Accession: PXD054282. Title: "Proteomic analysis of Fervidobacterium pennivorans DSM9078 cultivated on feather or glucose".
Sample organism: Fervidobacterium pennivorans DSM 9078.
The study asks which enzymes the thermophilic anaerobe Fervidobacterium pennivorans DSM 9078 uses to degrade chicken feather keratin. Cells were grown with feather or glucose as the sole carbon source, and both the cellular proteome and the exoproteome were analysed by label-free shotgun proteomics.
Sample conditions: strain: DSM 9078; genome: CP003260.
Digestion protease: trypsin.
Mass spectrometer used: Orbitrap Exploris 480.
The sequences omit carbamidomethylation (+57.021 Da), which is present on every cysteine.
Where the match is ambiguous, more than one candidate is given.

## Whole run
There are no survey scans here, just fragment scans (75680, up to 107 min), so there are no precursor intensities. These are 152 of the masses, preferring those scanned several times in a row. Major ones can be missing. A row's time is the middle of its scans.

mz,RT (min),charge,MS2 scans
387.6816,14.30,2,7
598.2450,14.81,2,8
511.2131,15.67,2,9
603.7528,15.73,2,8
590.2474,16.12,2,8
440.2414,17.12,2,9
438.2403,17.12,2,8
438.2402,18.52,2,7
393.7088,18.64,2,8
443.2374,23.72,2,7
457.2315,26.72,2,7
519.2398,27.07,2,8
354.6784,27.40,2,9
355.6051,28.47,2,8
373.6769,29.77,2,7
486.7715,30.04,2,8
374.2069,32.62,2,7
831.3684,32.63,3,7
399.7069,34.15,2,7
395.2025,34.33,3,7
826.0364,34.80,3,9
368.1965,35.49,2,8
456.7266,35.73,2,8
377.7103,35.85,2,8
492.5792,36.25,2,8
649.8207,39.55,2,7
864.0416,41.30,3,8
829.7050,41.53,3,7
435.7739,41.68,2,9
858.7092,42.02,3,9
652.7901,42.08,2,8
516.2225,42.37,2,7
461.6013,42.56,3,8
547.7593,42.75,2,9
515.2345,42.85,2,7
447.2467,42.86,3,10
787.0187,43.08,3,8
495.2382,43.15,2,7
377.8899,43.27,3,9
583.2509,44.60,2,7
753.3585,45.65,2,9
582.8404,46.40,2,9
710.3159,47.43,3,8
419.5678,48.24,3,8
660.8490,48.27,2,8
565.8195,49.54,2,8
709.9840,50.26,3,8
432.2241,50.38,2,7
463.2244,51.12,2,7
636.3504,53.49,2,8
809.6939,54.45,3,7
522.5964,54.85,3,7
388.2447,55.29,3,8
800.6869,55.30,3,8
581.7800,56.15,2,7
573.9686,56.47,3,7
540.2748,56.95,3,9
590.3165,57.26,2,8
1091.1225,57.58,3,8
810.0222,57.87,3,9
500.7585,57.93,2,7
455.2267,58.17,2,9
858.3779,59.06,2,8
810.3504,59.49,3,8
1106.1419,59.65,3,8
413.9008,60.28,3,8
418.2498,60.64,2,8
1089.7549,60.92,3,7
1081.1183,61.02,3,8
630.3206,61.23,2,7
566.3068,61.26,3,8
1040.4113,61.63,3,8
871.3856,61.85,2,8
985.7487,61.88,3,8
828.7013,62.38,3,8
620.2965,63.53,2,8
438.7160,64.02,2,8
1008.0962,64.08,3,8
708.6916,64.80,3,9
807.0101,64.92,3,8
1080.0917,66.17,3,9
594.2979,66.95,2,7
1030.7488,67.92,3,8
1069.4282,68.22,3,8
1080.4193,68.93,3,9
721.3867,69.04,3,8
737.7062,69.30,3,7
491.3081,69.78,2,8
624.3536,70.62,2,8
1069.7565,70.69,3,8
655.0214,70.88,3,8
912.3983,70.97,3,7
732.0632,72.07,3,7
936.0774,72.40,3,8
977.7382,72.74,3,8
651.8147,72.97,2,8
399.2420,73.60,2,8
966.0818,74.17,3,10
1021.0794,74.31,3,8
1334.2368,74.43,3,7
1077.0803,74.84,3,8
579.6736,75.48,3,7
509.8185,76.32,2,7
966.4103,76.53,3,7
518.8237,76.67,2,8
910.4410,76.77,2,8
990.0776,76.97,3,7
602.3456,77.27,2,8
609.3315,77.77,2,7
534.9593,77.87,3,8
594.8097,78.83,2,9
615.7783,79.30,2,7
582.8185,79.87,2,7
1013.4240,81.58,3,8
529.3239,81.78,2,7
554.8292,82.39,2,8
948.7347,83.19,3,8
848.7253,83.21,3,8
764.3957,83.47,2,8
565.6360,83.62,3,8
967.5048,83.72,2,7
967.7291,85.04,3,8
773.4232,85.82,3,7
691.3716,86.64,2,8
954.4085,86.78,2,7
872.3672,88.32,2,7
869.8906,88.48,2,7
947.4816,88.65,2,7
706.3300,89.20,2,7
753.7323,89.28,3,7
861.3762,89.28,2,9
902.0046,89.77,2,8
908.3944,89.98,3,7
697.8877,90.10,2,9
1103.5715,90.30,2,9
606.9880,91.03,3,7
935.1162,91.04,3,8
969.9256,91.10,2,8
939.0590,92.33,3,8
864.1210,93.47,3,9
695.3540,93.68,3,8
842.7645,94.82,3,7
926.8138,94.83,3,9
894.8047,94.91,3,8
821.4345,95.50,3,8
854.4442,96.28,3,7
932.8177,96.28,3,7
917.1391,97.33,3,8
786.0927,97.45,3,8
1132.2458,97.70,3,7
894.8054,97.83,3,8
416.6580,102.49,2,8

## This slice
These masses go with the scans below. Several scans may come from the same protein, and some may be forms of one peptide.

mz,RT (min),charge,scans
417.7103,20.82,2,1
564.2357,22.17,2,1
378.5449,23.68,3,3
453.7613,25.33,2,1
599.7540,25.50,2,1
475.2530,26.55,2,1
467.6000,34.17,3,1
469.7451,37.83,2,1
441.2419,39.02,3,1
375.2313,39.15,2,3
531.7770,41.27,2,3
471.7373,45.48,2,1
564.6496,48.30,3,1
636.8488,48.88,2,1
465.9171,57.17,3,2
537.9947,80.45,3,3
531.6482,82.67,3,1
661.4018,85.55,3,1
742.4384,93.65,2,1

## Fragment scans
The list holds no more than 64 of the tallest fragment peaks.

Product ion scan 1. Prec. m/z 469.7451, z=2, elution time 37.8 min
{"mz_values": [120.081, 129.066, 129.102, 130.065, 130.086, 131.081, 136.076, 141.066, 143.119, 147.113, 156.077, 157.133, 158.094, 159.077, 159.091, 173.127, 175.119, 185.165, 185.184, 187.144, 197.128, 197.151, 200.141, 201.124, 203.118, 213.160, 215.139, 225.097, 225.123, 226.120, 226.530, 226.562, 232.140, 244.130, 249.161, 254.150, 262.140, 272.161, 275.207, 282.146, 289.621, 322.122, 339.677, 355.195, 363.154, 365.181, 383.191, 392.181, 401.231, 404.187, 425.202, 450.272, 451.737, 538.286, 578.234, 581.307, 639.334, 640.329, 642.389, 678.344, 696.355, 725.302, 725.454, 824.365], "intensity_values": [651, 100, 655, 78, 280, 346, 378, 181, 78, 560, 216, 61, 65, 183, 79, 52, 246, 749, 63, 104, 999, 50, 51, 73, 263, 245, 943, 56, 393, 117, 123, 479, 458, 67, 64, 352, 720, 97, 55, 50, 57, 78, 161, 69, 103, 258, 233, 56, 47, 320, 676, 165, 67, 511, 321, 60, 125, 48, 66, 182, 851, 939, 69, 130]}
Candidates, best first:
#1 ELGTLYDK (prob. 99%)
Peak labels: 129.102 [y1-H2O]; 130.086 [y1-NH3]; 136.076 [imm. Y]; 147.113 [y1]; 215.139 [a2]; 225.123 [b2-H2O]; 244.130 [y2-H2O]; 262.140 [y2]; 272.161 [a3]; 282.146 [b3-H2O]; 339.677 [y6-H2O^2+]; 383.191 [b4-H2O]; 392.181 [internal LYD]; 425.202 [y3]; 538.286 [y4]; 639.334 [y5]; 678.344 [y6-H2O]; 696.355 [y6]

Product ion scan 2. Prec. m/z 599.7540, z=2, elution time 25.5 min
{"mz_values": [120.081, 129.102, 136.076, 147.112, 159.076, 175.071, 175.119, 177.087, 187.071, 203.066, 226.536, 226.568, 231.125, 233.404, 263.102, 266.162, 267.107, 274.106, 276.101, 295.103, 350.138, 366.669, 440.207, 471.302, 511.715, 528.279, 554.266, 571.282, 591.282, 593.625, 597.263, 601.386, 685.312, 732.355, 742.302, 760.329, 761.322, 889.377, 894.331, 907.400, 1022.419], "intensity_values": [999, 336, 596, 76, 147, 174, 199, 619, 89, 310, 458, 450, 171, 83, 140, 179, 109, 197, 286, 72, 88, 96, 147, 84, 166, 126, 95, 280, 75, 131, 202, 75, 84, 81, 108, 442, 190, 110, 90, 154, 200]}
Candidates, best first:
#1 KHESDYFDSA (prob. 99%)
Peak labels: 120.081 [imm. F]; 136.076 [imm. Y]; 159.076 [y2-H2O]; 175.071 [internal SD-CO]; 177.087 [y2]; 203.066 [internal SD]; 263.102 [internal FD]; 266.162 [b2]; 267.107 [internal HE]; 274.106 [y3-H2O]; 511.715 [b8^2+]; 597.263 [b5]; 760.329 [b6]; 889.377 [b7-H2O]; 907.400 [b7]; 1022.419 [b8]

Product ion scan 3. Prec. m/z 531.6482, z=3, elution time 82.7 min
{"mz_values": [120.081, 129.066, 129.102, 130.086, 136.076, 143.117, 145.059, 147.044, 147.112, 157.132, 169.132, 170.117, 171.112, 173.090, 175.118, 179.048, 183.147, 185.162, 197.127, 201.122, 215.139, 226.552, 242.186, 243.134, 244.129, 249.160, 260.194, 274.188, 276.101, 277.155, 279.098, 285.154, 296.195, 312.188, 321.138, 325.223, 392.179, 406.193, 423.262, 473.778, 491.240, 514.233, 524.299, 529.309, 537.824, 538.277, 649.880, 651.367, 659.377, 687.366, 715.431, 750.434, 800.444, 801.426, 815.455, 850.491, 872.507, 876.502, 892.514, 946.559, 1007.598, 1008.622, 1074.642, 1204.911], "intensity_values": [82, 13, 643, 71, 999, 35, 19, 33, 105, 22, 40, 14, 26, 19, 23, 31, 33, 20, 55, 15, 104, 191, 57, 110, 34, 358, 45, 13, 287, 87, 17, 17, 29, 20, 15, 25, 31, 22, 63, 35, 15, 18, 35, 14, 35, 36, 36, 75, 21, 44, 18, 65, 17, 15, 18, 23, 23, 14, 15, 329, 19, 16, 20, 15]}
Candidates, best first:
#1 YLEIKPVVLDYIK (prob. 99%)
Peak labels: 129.102 [y1-H2O]; 130.086 [y1-NH3]; 136.076 [imm. Y]; 147.112 [y1]; 169.132 [internal PV-CO]; 197.127 [internal PV]; 215.139 [internal LE-CO]; 242.186 [y2-H2O]; 243.134 [internal LE]; 249.160 [a2]; 260.194 [y2]; 277.155 [b2]; 296.195 [internal PVV]; 325.223 [internal KPV]; 392.179 [internal LDY]; 406.193 [b3]; 423.262 [y3]; 473.778 [y8^2+]; 529.309 [y9-NH3^2+]; 537.824 [y9^2+]; 538.277 [y4]; 649.880 [y11-H2O^2+]; 651.367 [y5]; 687.366 [internal PVVLDY]; 715.431 [y12^2+]; 750.434 [y6]; 946.559 [y8]; 1074.642 [y9]

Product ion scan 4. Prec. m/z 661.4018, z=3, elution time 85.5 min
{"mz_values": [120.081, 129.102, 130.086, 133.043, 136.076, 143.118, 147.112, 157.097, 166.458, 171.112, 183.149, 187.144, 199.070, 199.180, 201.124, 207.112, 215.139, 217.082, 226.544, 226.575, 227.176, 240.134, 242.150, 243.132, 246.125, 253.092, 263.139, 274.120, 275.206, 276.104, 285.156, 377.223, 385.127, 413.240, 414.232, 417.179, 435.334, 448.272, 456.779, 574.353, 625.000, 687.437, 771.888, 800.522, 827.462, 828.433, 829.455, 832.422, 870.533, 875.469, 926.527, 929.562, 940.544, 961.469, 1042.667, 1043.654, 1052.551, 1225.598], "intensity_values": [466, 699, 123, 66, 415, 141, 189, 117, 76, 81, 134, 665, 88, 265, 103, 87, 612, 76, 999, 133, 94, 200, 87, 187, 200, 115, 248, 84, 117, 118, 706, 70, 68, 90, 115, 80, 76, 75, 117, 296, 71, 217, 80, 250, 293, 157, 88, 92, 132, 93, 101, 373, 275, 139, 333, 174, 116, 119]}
Candidates, best first:
#1 IEKLSQQIIEILGLEKK (prob. 99%)
Peak labels: 129.102 [y1-H2O]; 130.086 [y1-NH3]; 147.112 [y1]; 215.139 [a2]; 243.132 [b2]; 275.206 [y2]; 413.240 [internal EILG]; 414.232 [b7^2+]; 574.353 [y5]; 687.437 [y6]; 800.522 [y7]; 827.462 [b7]; 870.533 [y15^2+]; 929.562 [y8]; 940.544 [b8]

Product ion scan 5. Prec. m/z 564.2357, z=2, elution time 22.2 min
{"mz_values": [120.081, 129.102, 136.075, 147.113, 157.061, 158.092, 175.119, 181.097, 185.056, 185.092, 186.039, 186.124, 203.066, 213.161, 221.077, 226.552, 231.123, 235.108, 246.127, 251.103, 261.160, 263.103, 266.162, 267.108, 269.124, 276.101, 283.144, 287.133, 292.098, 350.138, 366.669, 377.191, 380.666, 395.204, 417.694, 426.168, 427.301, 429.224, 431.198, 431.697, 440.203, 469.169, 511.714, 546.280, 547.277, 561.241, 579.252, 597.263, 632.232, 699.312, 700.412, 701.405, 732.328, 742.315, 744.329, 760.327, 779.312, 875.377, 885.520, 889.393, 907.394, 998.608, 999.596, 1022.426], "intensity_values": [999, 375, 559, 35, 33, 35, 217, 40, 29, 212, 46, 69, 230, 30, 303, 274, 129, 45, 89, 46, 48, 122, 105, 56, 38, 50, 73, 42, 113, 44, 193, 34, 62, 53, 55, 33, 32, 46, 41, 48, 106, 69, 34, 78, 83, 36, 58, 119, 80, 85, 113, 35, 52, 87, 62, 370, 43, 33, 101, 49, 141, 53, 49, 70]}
Relative to scan 2, the neutral mass is about 71.04 Da lighter. Shared peaks include scan 2's b2, b5, b6, b7, b8 and b8^2+.
Candidates, best first:
#1 KHESDYFDS (prob. 99%)
Peak labels: 120.081 [imm. F]; 136.075 [imm. Y]; 203.066 [y2-H2O]; 221.077 [y2]; 235.108 [internal FD-CO]; 263.103 [internal FD]; 266.162 [b2]; 267.108 [internal HE]; 350.138 [y3-H2O]; 377.191 [b3-H2O]; 380.666 [b6^2+]; 395.204 [b3]; 426.168 [internal DYF]; 469.169 [internal HESD]; 511.714 [b8^2+]; 579.252 [b5-H2O]; 597.263 [b5]; 732.328 [a6]; 742.315 [b6-H2O]; 760.327 [b6]; 889.393 [b7-H2O]; 907.394 [b7]; 1022.426 [b8]

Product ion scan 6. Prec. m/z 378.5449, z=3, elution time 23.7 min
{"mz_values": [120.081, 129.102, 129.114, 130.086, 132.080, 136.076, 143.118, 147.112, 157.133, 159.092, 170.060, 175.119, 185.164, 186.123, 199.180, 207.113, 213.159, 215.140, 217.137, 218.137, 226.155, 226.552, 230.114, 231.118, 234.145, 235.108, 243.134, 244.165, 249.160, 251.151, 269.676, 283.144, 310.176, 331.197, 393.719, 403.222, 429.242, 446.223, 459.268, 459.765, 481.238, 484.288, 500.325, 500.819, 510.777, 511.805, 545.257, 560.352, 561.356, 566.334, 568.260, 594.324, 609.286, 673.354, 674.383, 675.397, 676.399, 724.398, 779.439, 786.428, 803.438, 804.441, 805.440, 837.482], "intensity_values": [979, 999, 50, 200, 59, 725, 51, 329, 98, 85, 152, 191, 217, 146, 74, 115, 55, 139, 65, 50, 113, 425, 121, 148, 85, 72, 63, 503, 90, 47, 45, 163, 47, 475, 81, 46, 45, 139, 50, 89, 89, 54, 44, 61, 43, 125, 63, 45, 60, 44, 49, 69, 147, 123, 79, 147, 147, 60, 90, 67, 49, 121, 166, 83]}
Candidates, best first:
#1 IYAIKDGEPK (prob. 50%)
#2 IYALKDGEPK (prob. 50%)
Peak labels (best match): 129.102 [y1-H2O]; 130.086 [y1-NH3]; 136.076 [imm. Y]; 147.112 [y1]; 226.155 [y2-H2O]; 244.165 [y2]; 249.160 [a2]; 393.719 [y7^2+]; 429.242 [y8^2+]; 510.777 [y9^2+]; 545.257 [y5]; 673.354 [y6]; 786.428 [y7]

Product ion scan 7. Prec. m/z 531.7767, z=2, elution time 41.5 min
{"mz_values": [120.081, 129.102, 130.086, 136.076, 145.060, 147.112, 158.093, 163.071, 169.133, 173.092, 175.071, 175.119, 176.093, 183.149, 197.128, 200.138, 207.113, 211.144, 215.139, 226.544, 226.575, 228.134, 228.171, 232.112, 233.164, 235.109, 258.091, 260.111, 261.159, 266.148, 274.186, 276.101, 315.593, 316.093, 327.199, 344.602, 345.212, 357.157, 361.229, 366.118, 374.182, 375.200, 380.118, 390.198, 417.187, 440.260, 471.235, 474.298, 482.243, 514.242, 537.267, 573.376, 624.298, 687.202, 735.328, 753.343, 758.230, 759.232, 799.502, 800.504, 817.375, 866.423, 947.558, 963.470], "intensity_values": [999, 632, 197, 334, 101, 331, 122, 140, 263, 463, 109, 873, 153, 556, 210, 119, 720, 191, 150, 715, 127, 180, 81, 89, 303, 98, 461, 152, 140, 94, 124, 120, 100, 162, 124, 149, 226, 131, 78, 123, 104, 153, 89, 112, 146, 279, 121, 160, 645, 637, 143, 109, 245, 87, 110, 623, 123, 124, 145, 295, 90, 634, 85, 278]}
Candidates, best first:
#1 VPLESFNEK (prob. 99%)
Peak labels: 120.081 [imm. F]; 129.102 [y1-H2O]; 130.086 [y1-NH3]; 147.112 [y1]; 169.133 [a2]; 197.128 [b2]; 390.198 [y3]; 482.243 [y8^2+]; 537.267 [y4]; 624.298 [y5]; 735.328 [y6-H2O]; 753.343 [y6]; 866.423 [y7]; 963.470 [y8]

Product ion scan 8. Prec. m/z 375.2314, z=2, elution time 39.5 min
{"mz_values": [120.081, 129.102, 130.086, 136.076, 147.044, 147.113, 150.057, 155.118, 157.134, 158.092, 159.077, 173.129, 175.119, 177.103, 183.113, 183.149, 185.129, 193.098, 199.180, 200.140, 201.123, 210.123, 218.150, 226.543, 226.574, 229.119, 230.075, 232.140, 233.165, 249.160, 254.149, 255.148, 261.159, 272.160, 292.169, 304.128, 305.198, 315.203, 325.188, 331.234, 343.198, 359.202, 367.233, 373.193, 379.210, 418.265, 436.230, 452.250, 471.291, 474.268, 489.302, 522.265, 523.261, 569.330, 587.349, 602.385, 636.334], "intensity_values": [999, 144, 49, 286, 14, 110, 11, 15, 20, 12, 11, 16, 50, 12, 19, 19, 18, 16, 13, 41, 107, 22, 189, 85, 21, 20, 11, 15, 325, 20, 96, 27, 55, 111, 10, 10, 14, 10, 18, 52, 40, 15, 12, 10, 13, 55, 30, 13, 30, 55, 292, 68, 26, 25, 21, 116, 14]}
Candidates, best first:
#1 FLASIAK (prob. 99%)
Peak labels: 120.081 [imm. F]; 129.102 [y1-H2O]; 130.086 [y1-NH3]; 147.113 [y1]; 157.134 [internal LA-CO]; 159.077 [internal AS]; 185.129 [internal LA]; 200.140 [y2-H2O]; 201.123 [y2-NH3]; 218.150 [y2]; 233.165 [a2]; 254.149 [internal LAS-H2O]; 261.159 [b2]; 272.160 [internal LAS]; 331.234 [y3]; 343.198 [internal ASIA]; 418.265 [y4]; 471.291 [y5-H2O]; 489.302 [y5]; 602.385 [y6]

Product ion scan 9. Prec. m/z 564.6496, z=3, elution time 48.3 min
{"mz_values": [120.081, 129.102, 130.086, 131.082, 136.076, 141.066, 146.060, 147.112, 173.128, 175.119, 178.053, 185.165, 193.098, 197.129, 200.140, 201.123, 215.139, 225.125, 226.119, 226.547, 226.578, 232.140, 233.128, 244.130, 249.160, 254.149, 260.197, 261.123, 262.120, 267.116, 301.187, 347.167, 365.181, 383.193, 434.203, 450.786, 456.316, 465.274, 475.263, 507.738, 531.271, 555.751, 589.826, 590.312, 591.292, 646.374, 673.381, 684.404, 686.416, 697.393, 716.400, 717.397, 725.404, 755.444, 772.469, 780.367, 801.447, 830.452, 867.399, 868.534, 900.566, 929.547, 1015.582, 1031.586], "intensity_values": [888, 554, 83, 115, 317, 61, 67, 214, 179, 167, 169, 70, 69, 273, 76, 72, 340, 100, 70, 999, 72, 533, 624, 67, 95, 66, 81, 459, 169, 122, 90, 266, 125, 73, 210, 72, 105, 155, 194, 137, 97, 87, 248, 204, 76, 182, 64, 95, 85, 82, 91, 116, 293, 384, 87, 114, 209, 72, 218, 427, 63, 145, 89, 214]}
Candidates, best first:
#1 ELGTLYDKVQRIEK (prob. 99%)
Peak labels: 129.102 [y1-H2O]; 130.086 [y1-NH3]; 136.076 [imm. Y]; 147.112 [y1]; 215.139 [a2]; 225.125 [b2-H2O]; 383.193 [b4-H2O]; 450.786 [y7^2+]; 589.826 [y9^2+]; 646.374 [y10^2+]; 716.400 [y12-H2O^2+]; 725.404 [y12^2+]; 755.444 [y6-NH3]; 772.469 [y6]; 900.566 [y7]; 1015.582 [y8]

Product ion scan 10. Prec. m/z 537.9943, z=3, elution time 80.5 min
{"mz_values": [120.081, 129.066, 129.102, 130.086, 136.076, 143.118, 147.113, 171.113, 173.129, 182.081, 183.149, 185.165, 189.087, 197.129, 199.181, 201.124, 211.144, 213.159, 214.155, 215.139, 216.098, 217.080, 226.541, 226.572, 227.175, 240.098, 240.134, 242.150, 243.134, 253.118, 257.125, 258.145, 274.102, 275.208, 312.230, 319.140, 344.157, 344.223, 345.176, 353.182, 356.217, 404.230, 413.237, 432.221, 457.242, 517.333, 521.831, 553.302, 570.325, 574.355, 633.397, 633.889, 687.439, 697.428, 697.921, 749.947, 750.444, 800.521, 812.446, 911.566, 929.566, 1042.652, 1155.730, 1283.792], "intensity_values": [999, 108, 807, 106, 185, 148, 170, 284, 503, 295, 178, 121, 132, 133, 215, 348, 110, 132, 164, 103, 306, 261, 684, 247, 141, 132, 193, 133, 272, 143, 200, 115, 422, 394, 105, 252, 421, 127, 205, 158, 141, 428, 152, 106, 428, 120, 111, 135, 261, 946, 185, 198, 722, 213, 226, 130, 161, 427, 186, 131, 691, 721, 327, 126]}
Against scan 4, this peptide measures about 370.22 Da lighter. Recurring here: that scan's y1, y2, y5, y6, y7 and y8. Moved by the same mass: that scan's b7 to 457.242 (b4 here), b8 to 570.325 (b5 here).
Candidates, best first:
#1 LSQQIIEILGLEKK (prob. 99%)
Peak labels: 129.102 [y1-H2O]; 130.086 [y1-NH3]; 143.118 [internal LG-CO]; 147.113 [y1]; 171.113 [internal LG]; 173.129 [a2]; 199.181 [internal II-CO]; 201.124 [b2]; 214.155 [internal QI-CO]; 215.139 [internal IE-CO]; 216.098 [internal SQ]; 227.175 [internal II]; 240.134 [internal EK-H2O]; 242.150 [internal QI]; 243.134 [internal IE]; 257.125 [internal QQ]; 258.145 [internal EK]; 275.208 [y2]; 344.157 [internal SQQ]; 344.223 [y6^2+]; 356.217 [internal IIE]; 413.237 [internal EILG]; 457.242 [b4]; 517.333 [y4]; 521.831 [y9^2+]; 553.302 [b5-NH3]; 570.325 [b5]; 574.355 [y5]; 633.397 [y11-H2O^2+]; 633.889 [y11-NH3^2+]; 687.439 [y6]; 697.428 [y12-H2O^2+]; 697.921 [y12-NH3^2+]; 749.947 [y13^2+]; 750.444 [y13^2+ isotope]; 800.521 [y7]; 812.446 [b7]; 911.566 [y8-H2O]; 929.566 [y8]; 1042.652 [y9]; 1155.730 [y10]; 1283.792 [y11]

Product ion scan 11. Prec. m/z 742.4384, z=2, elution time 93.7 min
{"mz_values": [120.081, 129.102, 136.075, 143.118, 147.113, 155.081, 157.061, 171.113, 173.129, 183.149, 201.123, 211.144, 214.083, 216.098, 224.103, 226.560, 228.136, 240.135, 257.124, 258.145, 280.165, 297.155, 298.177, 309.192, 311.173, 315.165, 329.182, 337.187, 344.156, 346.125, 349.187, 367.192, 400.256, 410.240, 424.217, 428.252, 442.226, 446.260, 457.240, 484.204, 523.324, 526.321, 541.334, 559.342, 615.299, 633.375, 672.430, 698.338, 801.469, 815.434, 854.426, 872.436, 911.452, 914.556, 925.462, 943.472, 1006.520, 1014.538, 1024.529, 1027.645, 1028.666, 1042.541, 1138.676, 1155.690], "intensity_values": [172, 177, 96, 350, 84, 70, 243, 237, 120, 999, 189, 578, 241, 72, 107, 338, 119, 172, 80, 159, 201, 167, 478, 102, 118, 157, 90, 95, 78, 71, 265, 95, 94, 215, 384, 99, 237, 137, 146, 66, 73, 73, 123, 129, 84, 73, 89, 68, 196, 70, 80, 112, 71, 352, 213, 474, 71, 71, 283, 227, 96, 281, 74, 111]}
Compared with scan 10, the neutral mass is about 128.10 Da lighter. Shared peaks include that scan's b2, b4 and y1. Moved by the same mass: that scan's y5 to 446.260 (y4 here), y6 to 559.342 (y5 here), y7 to 672.430 (y6 here), y8 to 801.469 (y7 here), y9 to 914.556 (y8 here).
Candidates, best first:
#1 LSQQIIEILGLEK (prob. 99%)
Peak labels: 129.102 [y1-H2O]; 147.113 [y1]; 173.129 [a2]; 201.123 [b2]; 258.145 [y2-H2O]; 311.173 [b3-H2O]; 329.182 [b3]; 344.156 [internal SQQ]; 428.252 [y4-H2O]; 446.260 [y4]; 457.240 [b4]; 541.334 [y5-H2O]; 559.342 [y5]; 633.375 [y11-H2O^2+]; 672.430 [y6]; 801.469 [y7]; 914.556 [y8]; 1027.645 [y9]; 1138.676 [y10-NH3]; 1155.690 [y10]

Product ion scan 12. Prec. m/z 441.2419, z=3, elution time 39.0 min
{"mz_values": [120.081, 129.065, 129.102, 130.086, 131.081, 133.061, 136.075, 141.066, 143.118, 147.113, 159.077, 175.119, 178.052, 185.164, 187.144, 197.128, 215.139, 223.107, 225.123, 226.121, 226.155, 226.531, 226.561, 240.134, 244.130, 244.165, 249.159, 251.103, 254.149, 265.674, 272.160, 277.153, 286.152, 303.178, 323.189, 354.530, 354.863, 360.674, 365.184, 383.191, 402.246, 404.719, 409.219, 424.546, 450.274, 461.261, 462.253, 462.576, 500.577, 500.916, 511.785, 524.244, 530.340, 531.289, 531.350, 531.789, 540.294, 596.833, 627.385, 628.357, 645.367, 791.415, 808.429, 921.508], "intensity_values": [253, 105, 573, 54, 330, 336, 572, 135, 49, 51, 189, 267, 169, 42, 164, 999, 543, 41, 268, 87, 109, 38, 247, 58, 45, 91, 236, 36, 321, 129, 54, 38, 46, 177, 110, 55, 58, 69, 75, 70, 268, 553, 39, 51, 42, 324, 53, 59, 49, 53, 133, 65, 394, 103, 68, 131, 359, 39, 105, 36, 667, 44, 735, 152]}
Against scan 9, the neutral mass is about 370.22 Da lighter. Moved by the same mass, divided by the ion's charge: scan 9's y6 to 402.246 (y3 here), y7 to 530.340 (y4 here), y7^2+ to 265.674 (y4^2+ here), y8 to 645.367 (y5 here), y9^2+ to 404.719 (y6^2+ here).
Candidates, best first:
#1 ELGTLYDKVQR (prob. 99%)
Peak labels: 131.081 [internal GT-CO]; 136.075 [imm. Y]; 141.066 [internal GT-H2O]; 159.077 [internal GT]; 175.119 [y1]; 215.139 [a2]; 225.123 [b2-H2O]; 244.130 [internal DK]; 249.159 [internal LY-CO]; 265.674 [y4^2+]; 272.160 [a3]; 277.153 [internal LY]; 286.152 [y2-NH3]; 303.178 [y2]; 323.189 [y5^2+]; 383.191 [b4-H2O]; 402.246 [y3]; 404.719 [y6^2+]; 461.261 [y7^2+]; 511.785 [y8^2+]; 530.340 [y4]; 531.289 [y9-H2O^2+]; 531.789 [y9-H2O^2+ isotope]; 540.294 [y9^2+]; 596.833 [y10^2+]; 645.367 [y5]; 808.429 [y6]; 921.508 [y7]

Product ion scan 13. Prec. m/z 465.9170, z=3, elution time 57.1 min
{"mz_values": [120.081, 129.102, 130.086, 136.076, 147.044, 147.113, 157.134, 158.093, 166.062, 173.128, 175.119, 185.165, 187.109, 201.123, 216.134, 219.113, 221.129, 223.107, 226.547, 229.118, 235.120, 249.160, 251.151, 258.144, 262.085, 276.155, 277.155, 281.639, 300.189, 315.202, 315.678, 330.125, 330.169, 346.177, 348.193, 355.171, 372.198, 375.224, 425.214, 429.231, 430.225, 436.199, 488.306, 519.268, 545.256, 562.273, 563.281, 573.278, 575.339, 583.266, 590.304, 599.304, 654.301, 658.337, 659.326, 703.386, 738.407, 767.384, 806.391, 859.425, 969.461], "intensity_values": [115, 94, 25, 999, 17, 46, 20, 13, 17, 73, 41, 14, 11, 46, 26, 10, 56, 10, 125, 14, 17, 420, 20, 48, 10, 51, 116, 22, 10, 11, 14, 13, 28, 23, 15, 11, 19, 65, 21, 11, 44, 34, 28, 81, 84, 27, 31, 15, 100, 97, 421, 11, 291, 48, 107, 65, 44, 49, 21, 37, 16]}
Candidates, best first:
#1 SKVDDIYSIVEK (prob. 99%)
Peak labels: 129.102 [y1-H2O]; 130.086 [y1-NH3]; 136.076 [imm. Y]; 147.113 [y1]; 216.134 [b2]; 258.144 [y2-H2O]; 276.155 [y2]; 300.189 [internal SIV]; 315.202 [b3]; 375.224 [y3]; 429.231 [internal SIVE]; 430.225 [b4]; 488.306 [y4]; 545.256 [b5]; 575.339 [y5]; 658.337 [b6]; 738.407 [y6]
Another precursor seems to contribute: YLAFNM(ox)R (2+, m/z 465.73): 175.119 [y1]; 277.155 [b2]; 348.193 [b3]; 436.199 [y3]; 583.266 [y4]; 654.301 [y5]; 767.384 [y6]

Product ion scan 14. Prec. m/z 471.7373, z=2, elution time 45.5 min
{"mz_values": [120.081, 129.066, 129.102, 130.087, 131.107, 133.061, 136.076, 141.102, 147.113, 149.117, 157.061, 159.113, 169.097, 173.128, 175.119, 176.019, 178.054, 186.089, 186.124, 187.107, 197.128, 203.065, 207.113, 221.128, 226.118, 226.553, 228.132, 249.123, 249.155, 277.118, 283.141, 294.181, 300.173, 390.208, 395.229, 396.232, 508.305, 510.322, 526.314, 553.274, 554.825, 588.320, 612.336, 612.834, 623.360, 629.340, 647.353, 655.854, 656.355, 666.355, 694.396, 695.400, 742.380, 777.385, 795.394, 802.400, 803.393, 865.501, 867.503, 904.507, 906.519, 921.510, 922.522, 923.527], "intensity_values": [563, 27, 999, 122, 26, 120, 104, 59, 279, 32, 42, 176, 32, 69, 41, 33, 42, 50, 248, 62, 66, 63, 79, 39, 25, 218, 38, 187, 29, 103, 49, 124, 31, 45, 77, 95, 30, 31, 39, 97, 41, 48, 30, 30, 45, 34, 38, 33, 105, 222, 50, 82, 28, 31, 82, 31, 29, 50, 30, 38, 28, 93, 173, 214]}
Candidates, best first:
#1 FELYNTR (prob. 99%)
Peak labels: 120.081 [imm. F]; 136.076 [imm. Y]; 175.119 [y1]; 249.123 [a2]; 277.118 [b2]; 390.208 [b3]; 553.274 [b4]; 666.355 [y5]; 777.385 [y6-H2O]; 795.394 [y6]

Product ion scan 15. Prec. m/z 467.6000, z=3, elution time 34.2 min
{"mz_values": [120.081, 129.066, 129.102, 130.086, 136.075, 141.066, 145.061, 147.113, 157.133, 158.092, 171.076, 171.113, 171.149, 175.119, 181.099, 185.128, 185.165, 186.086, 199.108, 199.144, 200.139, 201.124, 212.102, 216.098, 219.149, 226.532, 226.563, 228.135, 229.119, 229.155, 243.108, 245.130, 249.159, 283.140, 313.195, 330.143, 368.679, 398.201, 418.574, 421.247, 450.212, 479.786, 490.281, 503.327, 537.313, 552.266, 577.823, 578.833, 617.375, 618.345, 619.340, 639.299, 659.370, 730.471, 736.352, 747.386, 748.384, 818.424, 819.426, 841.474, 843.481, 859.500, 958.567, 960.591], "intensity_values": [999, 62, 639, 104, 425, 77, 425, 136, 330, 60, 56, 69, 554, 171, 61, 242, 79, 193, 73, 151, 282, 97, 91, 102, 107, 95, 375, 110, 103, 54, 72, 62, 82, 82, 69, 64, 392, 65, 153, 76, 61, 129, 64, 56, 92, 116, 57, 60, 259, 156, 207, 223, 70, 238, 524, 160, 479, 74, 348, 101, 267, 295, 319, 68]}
Candidates, best first:
#1 SGANIVEINTVRK (prob. 99%)
Peak labels: 129.102 [y1-H2O]; 130.086 [y1-NH3]; 145.061 [b2]; 147.113 [y1]; 216.098 [b3]; 243.108 [internal GAN]; 330.143 [b4]; 421.247 [y7-H2O^2+]; 479.786 [y8^2+]; 503.327 [y4]; 617.375 [y5]; 859.500 [y7]; 958.567 [y8]

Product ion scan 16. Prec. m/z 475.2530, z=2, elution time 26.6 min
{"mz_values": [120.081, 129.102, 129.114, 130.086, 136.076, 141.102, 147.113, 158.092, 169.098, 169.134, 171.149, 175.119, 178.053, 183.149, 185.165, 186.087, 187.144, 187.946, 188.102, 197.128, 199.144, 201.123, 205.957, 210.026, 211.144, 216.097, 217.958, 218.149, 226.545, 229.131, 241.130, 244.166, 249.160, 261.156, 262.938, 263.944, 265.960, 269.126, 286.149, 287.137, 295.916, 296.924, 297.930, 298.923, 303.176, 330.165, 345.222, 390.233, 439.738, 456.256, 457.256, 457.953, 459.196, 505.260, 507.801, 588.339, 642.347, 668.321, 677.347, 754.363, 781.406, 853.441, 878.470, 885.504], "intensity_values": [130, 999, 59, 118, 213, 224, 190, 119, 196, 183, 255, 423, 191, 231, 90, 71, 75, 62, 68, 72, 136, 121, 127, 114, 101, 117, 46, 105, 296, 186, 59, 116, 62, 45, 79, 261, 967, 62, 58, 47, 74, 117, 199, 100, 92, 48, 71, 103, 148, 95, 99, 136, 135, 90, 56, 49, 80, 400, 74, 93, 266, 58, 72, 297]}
Candidates, best first:
#1 APLYDTAAK (prob. 99%)
Peak labels: 129.102 [y1-H2O]; 130.086 [y1-NH3]; 136.076 [imm. Y]; 141.102 [a2]; 147.113 [y1]; 169.098 [b2]; 201.123 [y2-NH3]; 218.149 [y2]; 390.233 [y4]; 439.738 [y8^2+]; 505.260 [y5]; 668.321 [y6]; 781.406 [y7]

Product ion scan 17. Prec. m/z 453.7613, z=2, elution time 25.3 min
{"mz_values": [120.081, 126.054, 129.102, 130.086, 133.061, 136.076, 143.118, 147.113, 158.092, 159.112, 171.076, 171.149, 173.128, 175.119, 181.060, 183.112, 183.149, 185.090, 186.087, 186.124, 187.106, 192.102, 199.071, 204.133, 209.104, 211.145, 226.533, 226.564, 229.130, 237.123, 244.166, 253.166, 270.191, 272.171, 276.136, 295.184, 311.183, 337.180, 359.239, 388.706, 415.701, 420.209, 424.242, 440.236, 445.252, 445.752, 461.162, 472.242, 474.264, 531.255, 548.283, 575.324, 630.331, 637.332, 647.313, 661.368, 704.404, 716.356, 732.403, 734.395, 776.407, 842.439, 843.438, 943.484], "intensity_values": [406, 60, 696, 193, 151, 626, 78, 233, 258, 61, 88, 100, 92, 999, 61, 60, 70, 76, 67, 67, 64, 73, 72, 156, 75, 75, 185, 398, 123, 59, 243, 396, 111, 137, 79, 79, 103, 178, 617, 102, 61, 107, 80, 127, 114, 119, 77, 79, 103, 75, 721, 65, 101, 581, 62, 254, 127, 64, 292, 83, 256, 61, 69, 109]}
Candidates, best first:
#1 LRYDIAR (prob. 99%)
Peak labels: 136.076 [imm. Y]; 158.092 [y1-NH3]; 175.119 [y1]; 229.130 [y2-NH3]; 253.166 [b2-NH3]; 270.191 [b2]; 359.239 [y3]; 388.706 [y6-NH3^2+]; 445.252 [precursor-NH3^2+]; 445.752 [precursor-NH3^2+ isotope]; 474.264 [y4]; 531.255 [b4-NH3]; 548.283 [b4]; 637.332 [y5]; 661.368 [b5]; 704.404 [a6]; 732.403 [b6]; 776.407 [y6-NH3]

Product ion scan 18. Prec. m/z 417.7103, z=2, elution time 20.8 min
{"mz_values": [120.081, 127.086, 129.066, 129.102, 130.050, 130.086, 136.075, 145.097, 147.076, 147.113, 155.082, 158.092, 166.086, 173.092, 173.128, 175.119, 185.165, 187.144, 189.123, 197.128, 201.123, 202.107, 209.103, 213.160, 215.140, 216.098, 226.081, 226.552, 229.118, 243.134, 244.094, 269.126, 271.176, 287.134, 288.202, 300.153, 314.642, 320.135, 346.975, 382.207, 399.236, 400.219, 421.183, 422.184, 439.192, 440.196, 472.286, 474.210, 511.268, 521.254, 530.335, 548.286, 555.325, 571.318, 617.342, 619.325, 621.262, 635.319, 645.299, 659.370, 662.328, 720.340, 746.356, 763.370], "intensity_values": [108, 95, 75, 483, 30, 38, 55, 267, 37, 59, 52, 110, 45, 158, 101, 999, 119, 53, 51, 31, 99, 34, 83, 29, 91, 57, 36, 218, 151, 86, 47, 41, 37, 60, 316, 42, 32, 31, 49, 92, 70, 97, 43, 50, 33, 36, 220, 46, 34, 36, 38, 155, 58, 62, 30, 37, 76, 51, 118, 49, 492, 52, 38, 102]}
Candidates, best first:
#1 ATNEMLR (prob. 95%)
Peak labels: 145.097 [a2]; 155.082 [b2-H2O]; 158.092 [y1-NH3]; 173.092 [b2]; 175.119 [y1]; 216.098 [internal TN]; 226.081 [internal NE-H2O]; 244.094 [internal NE]; 269.126 [b3-H2O]; 271.176 [y2-NH3]; 287.134 [b3]; 288.202 [y2]; 548.286 [y4]; 645.299 [y5-NH3]; 662.328 [y5]; 763.370 [y6]

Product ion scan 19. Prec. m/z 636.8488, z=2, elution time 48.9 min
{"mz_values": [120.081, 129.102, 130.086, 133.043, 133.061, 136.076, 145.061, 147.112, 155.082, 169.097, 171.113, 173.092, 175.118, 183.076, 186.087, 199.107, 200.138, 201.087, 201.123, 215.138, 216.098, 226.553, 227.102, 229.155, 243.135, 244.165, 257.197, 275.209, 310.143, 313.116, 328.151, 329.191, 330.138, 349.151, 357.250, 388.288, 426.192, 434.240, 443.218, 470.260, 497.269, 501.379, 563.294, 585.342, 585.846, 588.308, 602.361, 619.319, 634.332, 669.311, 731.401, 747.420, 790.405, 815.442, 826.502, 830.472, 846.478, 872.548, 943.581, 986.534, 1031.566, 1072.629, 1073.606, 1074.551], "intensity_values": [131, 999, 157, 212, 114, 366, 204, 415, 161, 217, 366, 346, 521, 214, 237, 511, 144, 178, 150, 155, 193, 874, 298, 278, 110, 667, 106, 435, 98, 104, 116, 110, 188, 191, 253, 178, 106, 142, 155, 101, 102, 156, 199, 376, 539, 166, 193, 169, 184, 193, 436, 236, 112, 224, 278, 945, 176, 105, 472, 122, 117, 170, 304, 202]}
Compared with scan 15, the neutral mass is about 128.10 Da lighter. Shared peaks include scan 15's b2, b3 and b4. Shifted by that mass: scan 15's y7 to 731.401 (y6 here), y8 to 830.472 (y7 here).
Candidates, best first:
#1 SGANIVEINTVR (prob. 99%)
Peak labels: 145.061 [b2]; 175.118 [y1]; 216.098 [b3]; 313.116 [b4-NH3]; 330.138 [b4]; 426.192 [b5-NH3]; 443.218 [b5]; 585.342 [y5-NH3]; 602.361 [y5]; 731.401 [y6]; 830.472 [y7]

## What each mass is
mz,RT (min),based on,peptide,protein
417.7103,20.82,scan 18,ATNEMLR,glycerate 2-kinase (H9UDG3)
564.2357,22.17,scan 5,KHESDYFDS,glyS
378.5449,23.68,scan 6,IYAIKDGEPK (I or L uncertain),glyS
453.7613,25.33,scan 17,LRYDIAR,glyS
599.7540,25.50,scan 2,KHESDYFDSA,glyS
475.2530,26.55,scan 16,APLYDTAAK,surE
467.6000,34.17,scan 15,SGANIVEINTVRK,glycerate 2-kinase (H9UDG3)
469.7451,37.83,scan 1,ELGTLYDK,glyS
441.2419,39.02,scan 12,ELGTLYDKVQR,glyS
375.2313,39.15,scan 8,FLASIAK,glycerate 2-kinase (H9UDG3)
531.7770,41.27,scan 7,VPLESFNEK,glyS
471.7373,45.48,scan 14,FELYNTR,glyS
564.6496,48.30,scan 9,ELGTLYDKVQRIEK,glyS
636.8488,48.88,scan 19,SGANIVEINTVR,glycerate 2-kinase (H9UDG3)
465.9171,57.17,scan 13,SKVDDIYSIVEK,glyS
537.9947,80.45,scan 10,LSQQIIEILGLEKK,glyS
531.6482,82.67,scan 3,YLEIKPVVLDYIK,glyS
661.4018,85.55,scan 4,IEKLSQQIIEILGLEKK,glyS
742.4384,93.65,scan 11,LSQQIIEILGLEK,glyS

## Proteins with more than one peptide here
- Scans 1, 2, 3, 4, 5, 6, 7, 9, 10, 11, 12, 13, 14 and 17: 14 peptides of Glycine--tRNA ligase beta subunit (glyS, H9UCQ5). These scans cover residues 331-339, 348-375, 408-417, 469-480, 514-527, 571-580 and 594-606 of its 670 residues.
- Scans 8, 15, 18 and 19: 4 peptides of glycerate 2-kinase (Ferpe_1487, H9UDG3). These scans cover residues 60-66, 160-172 and 295-301 of its 426 residues.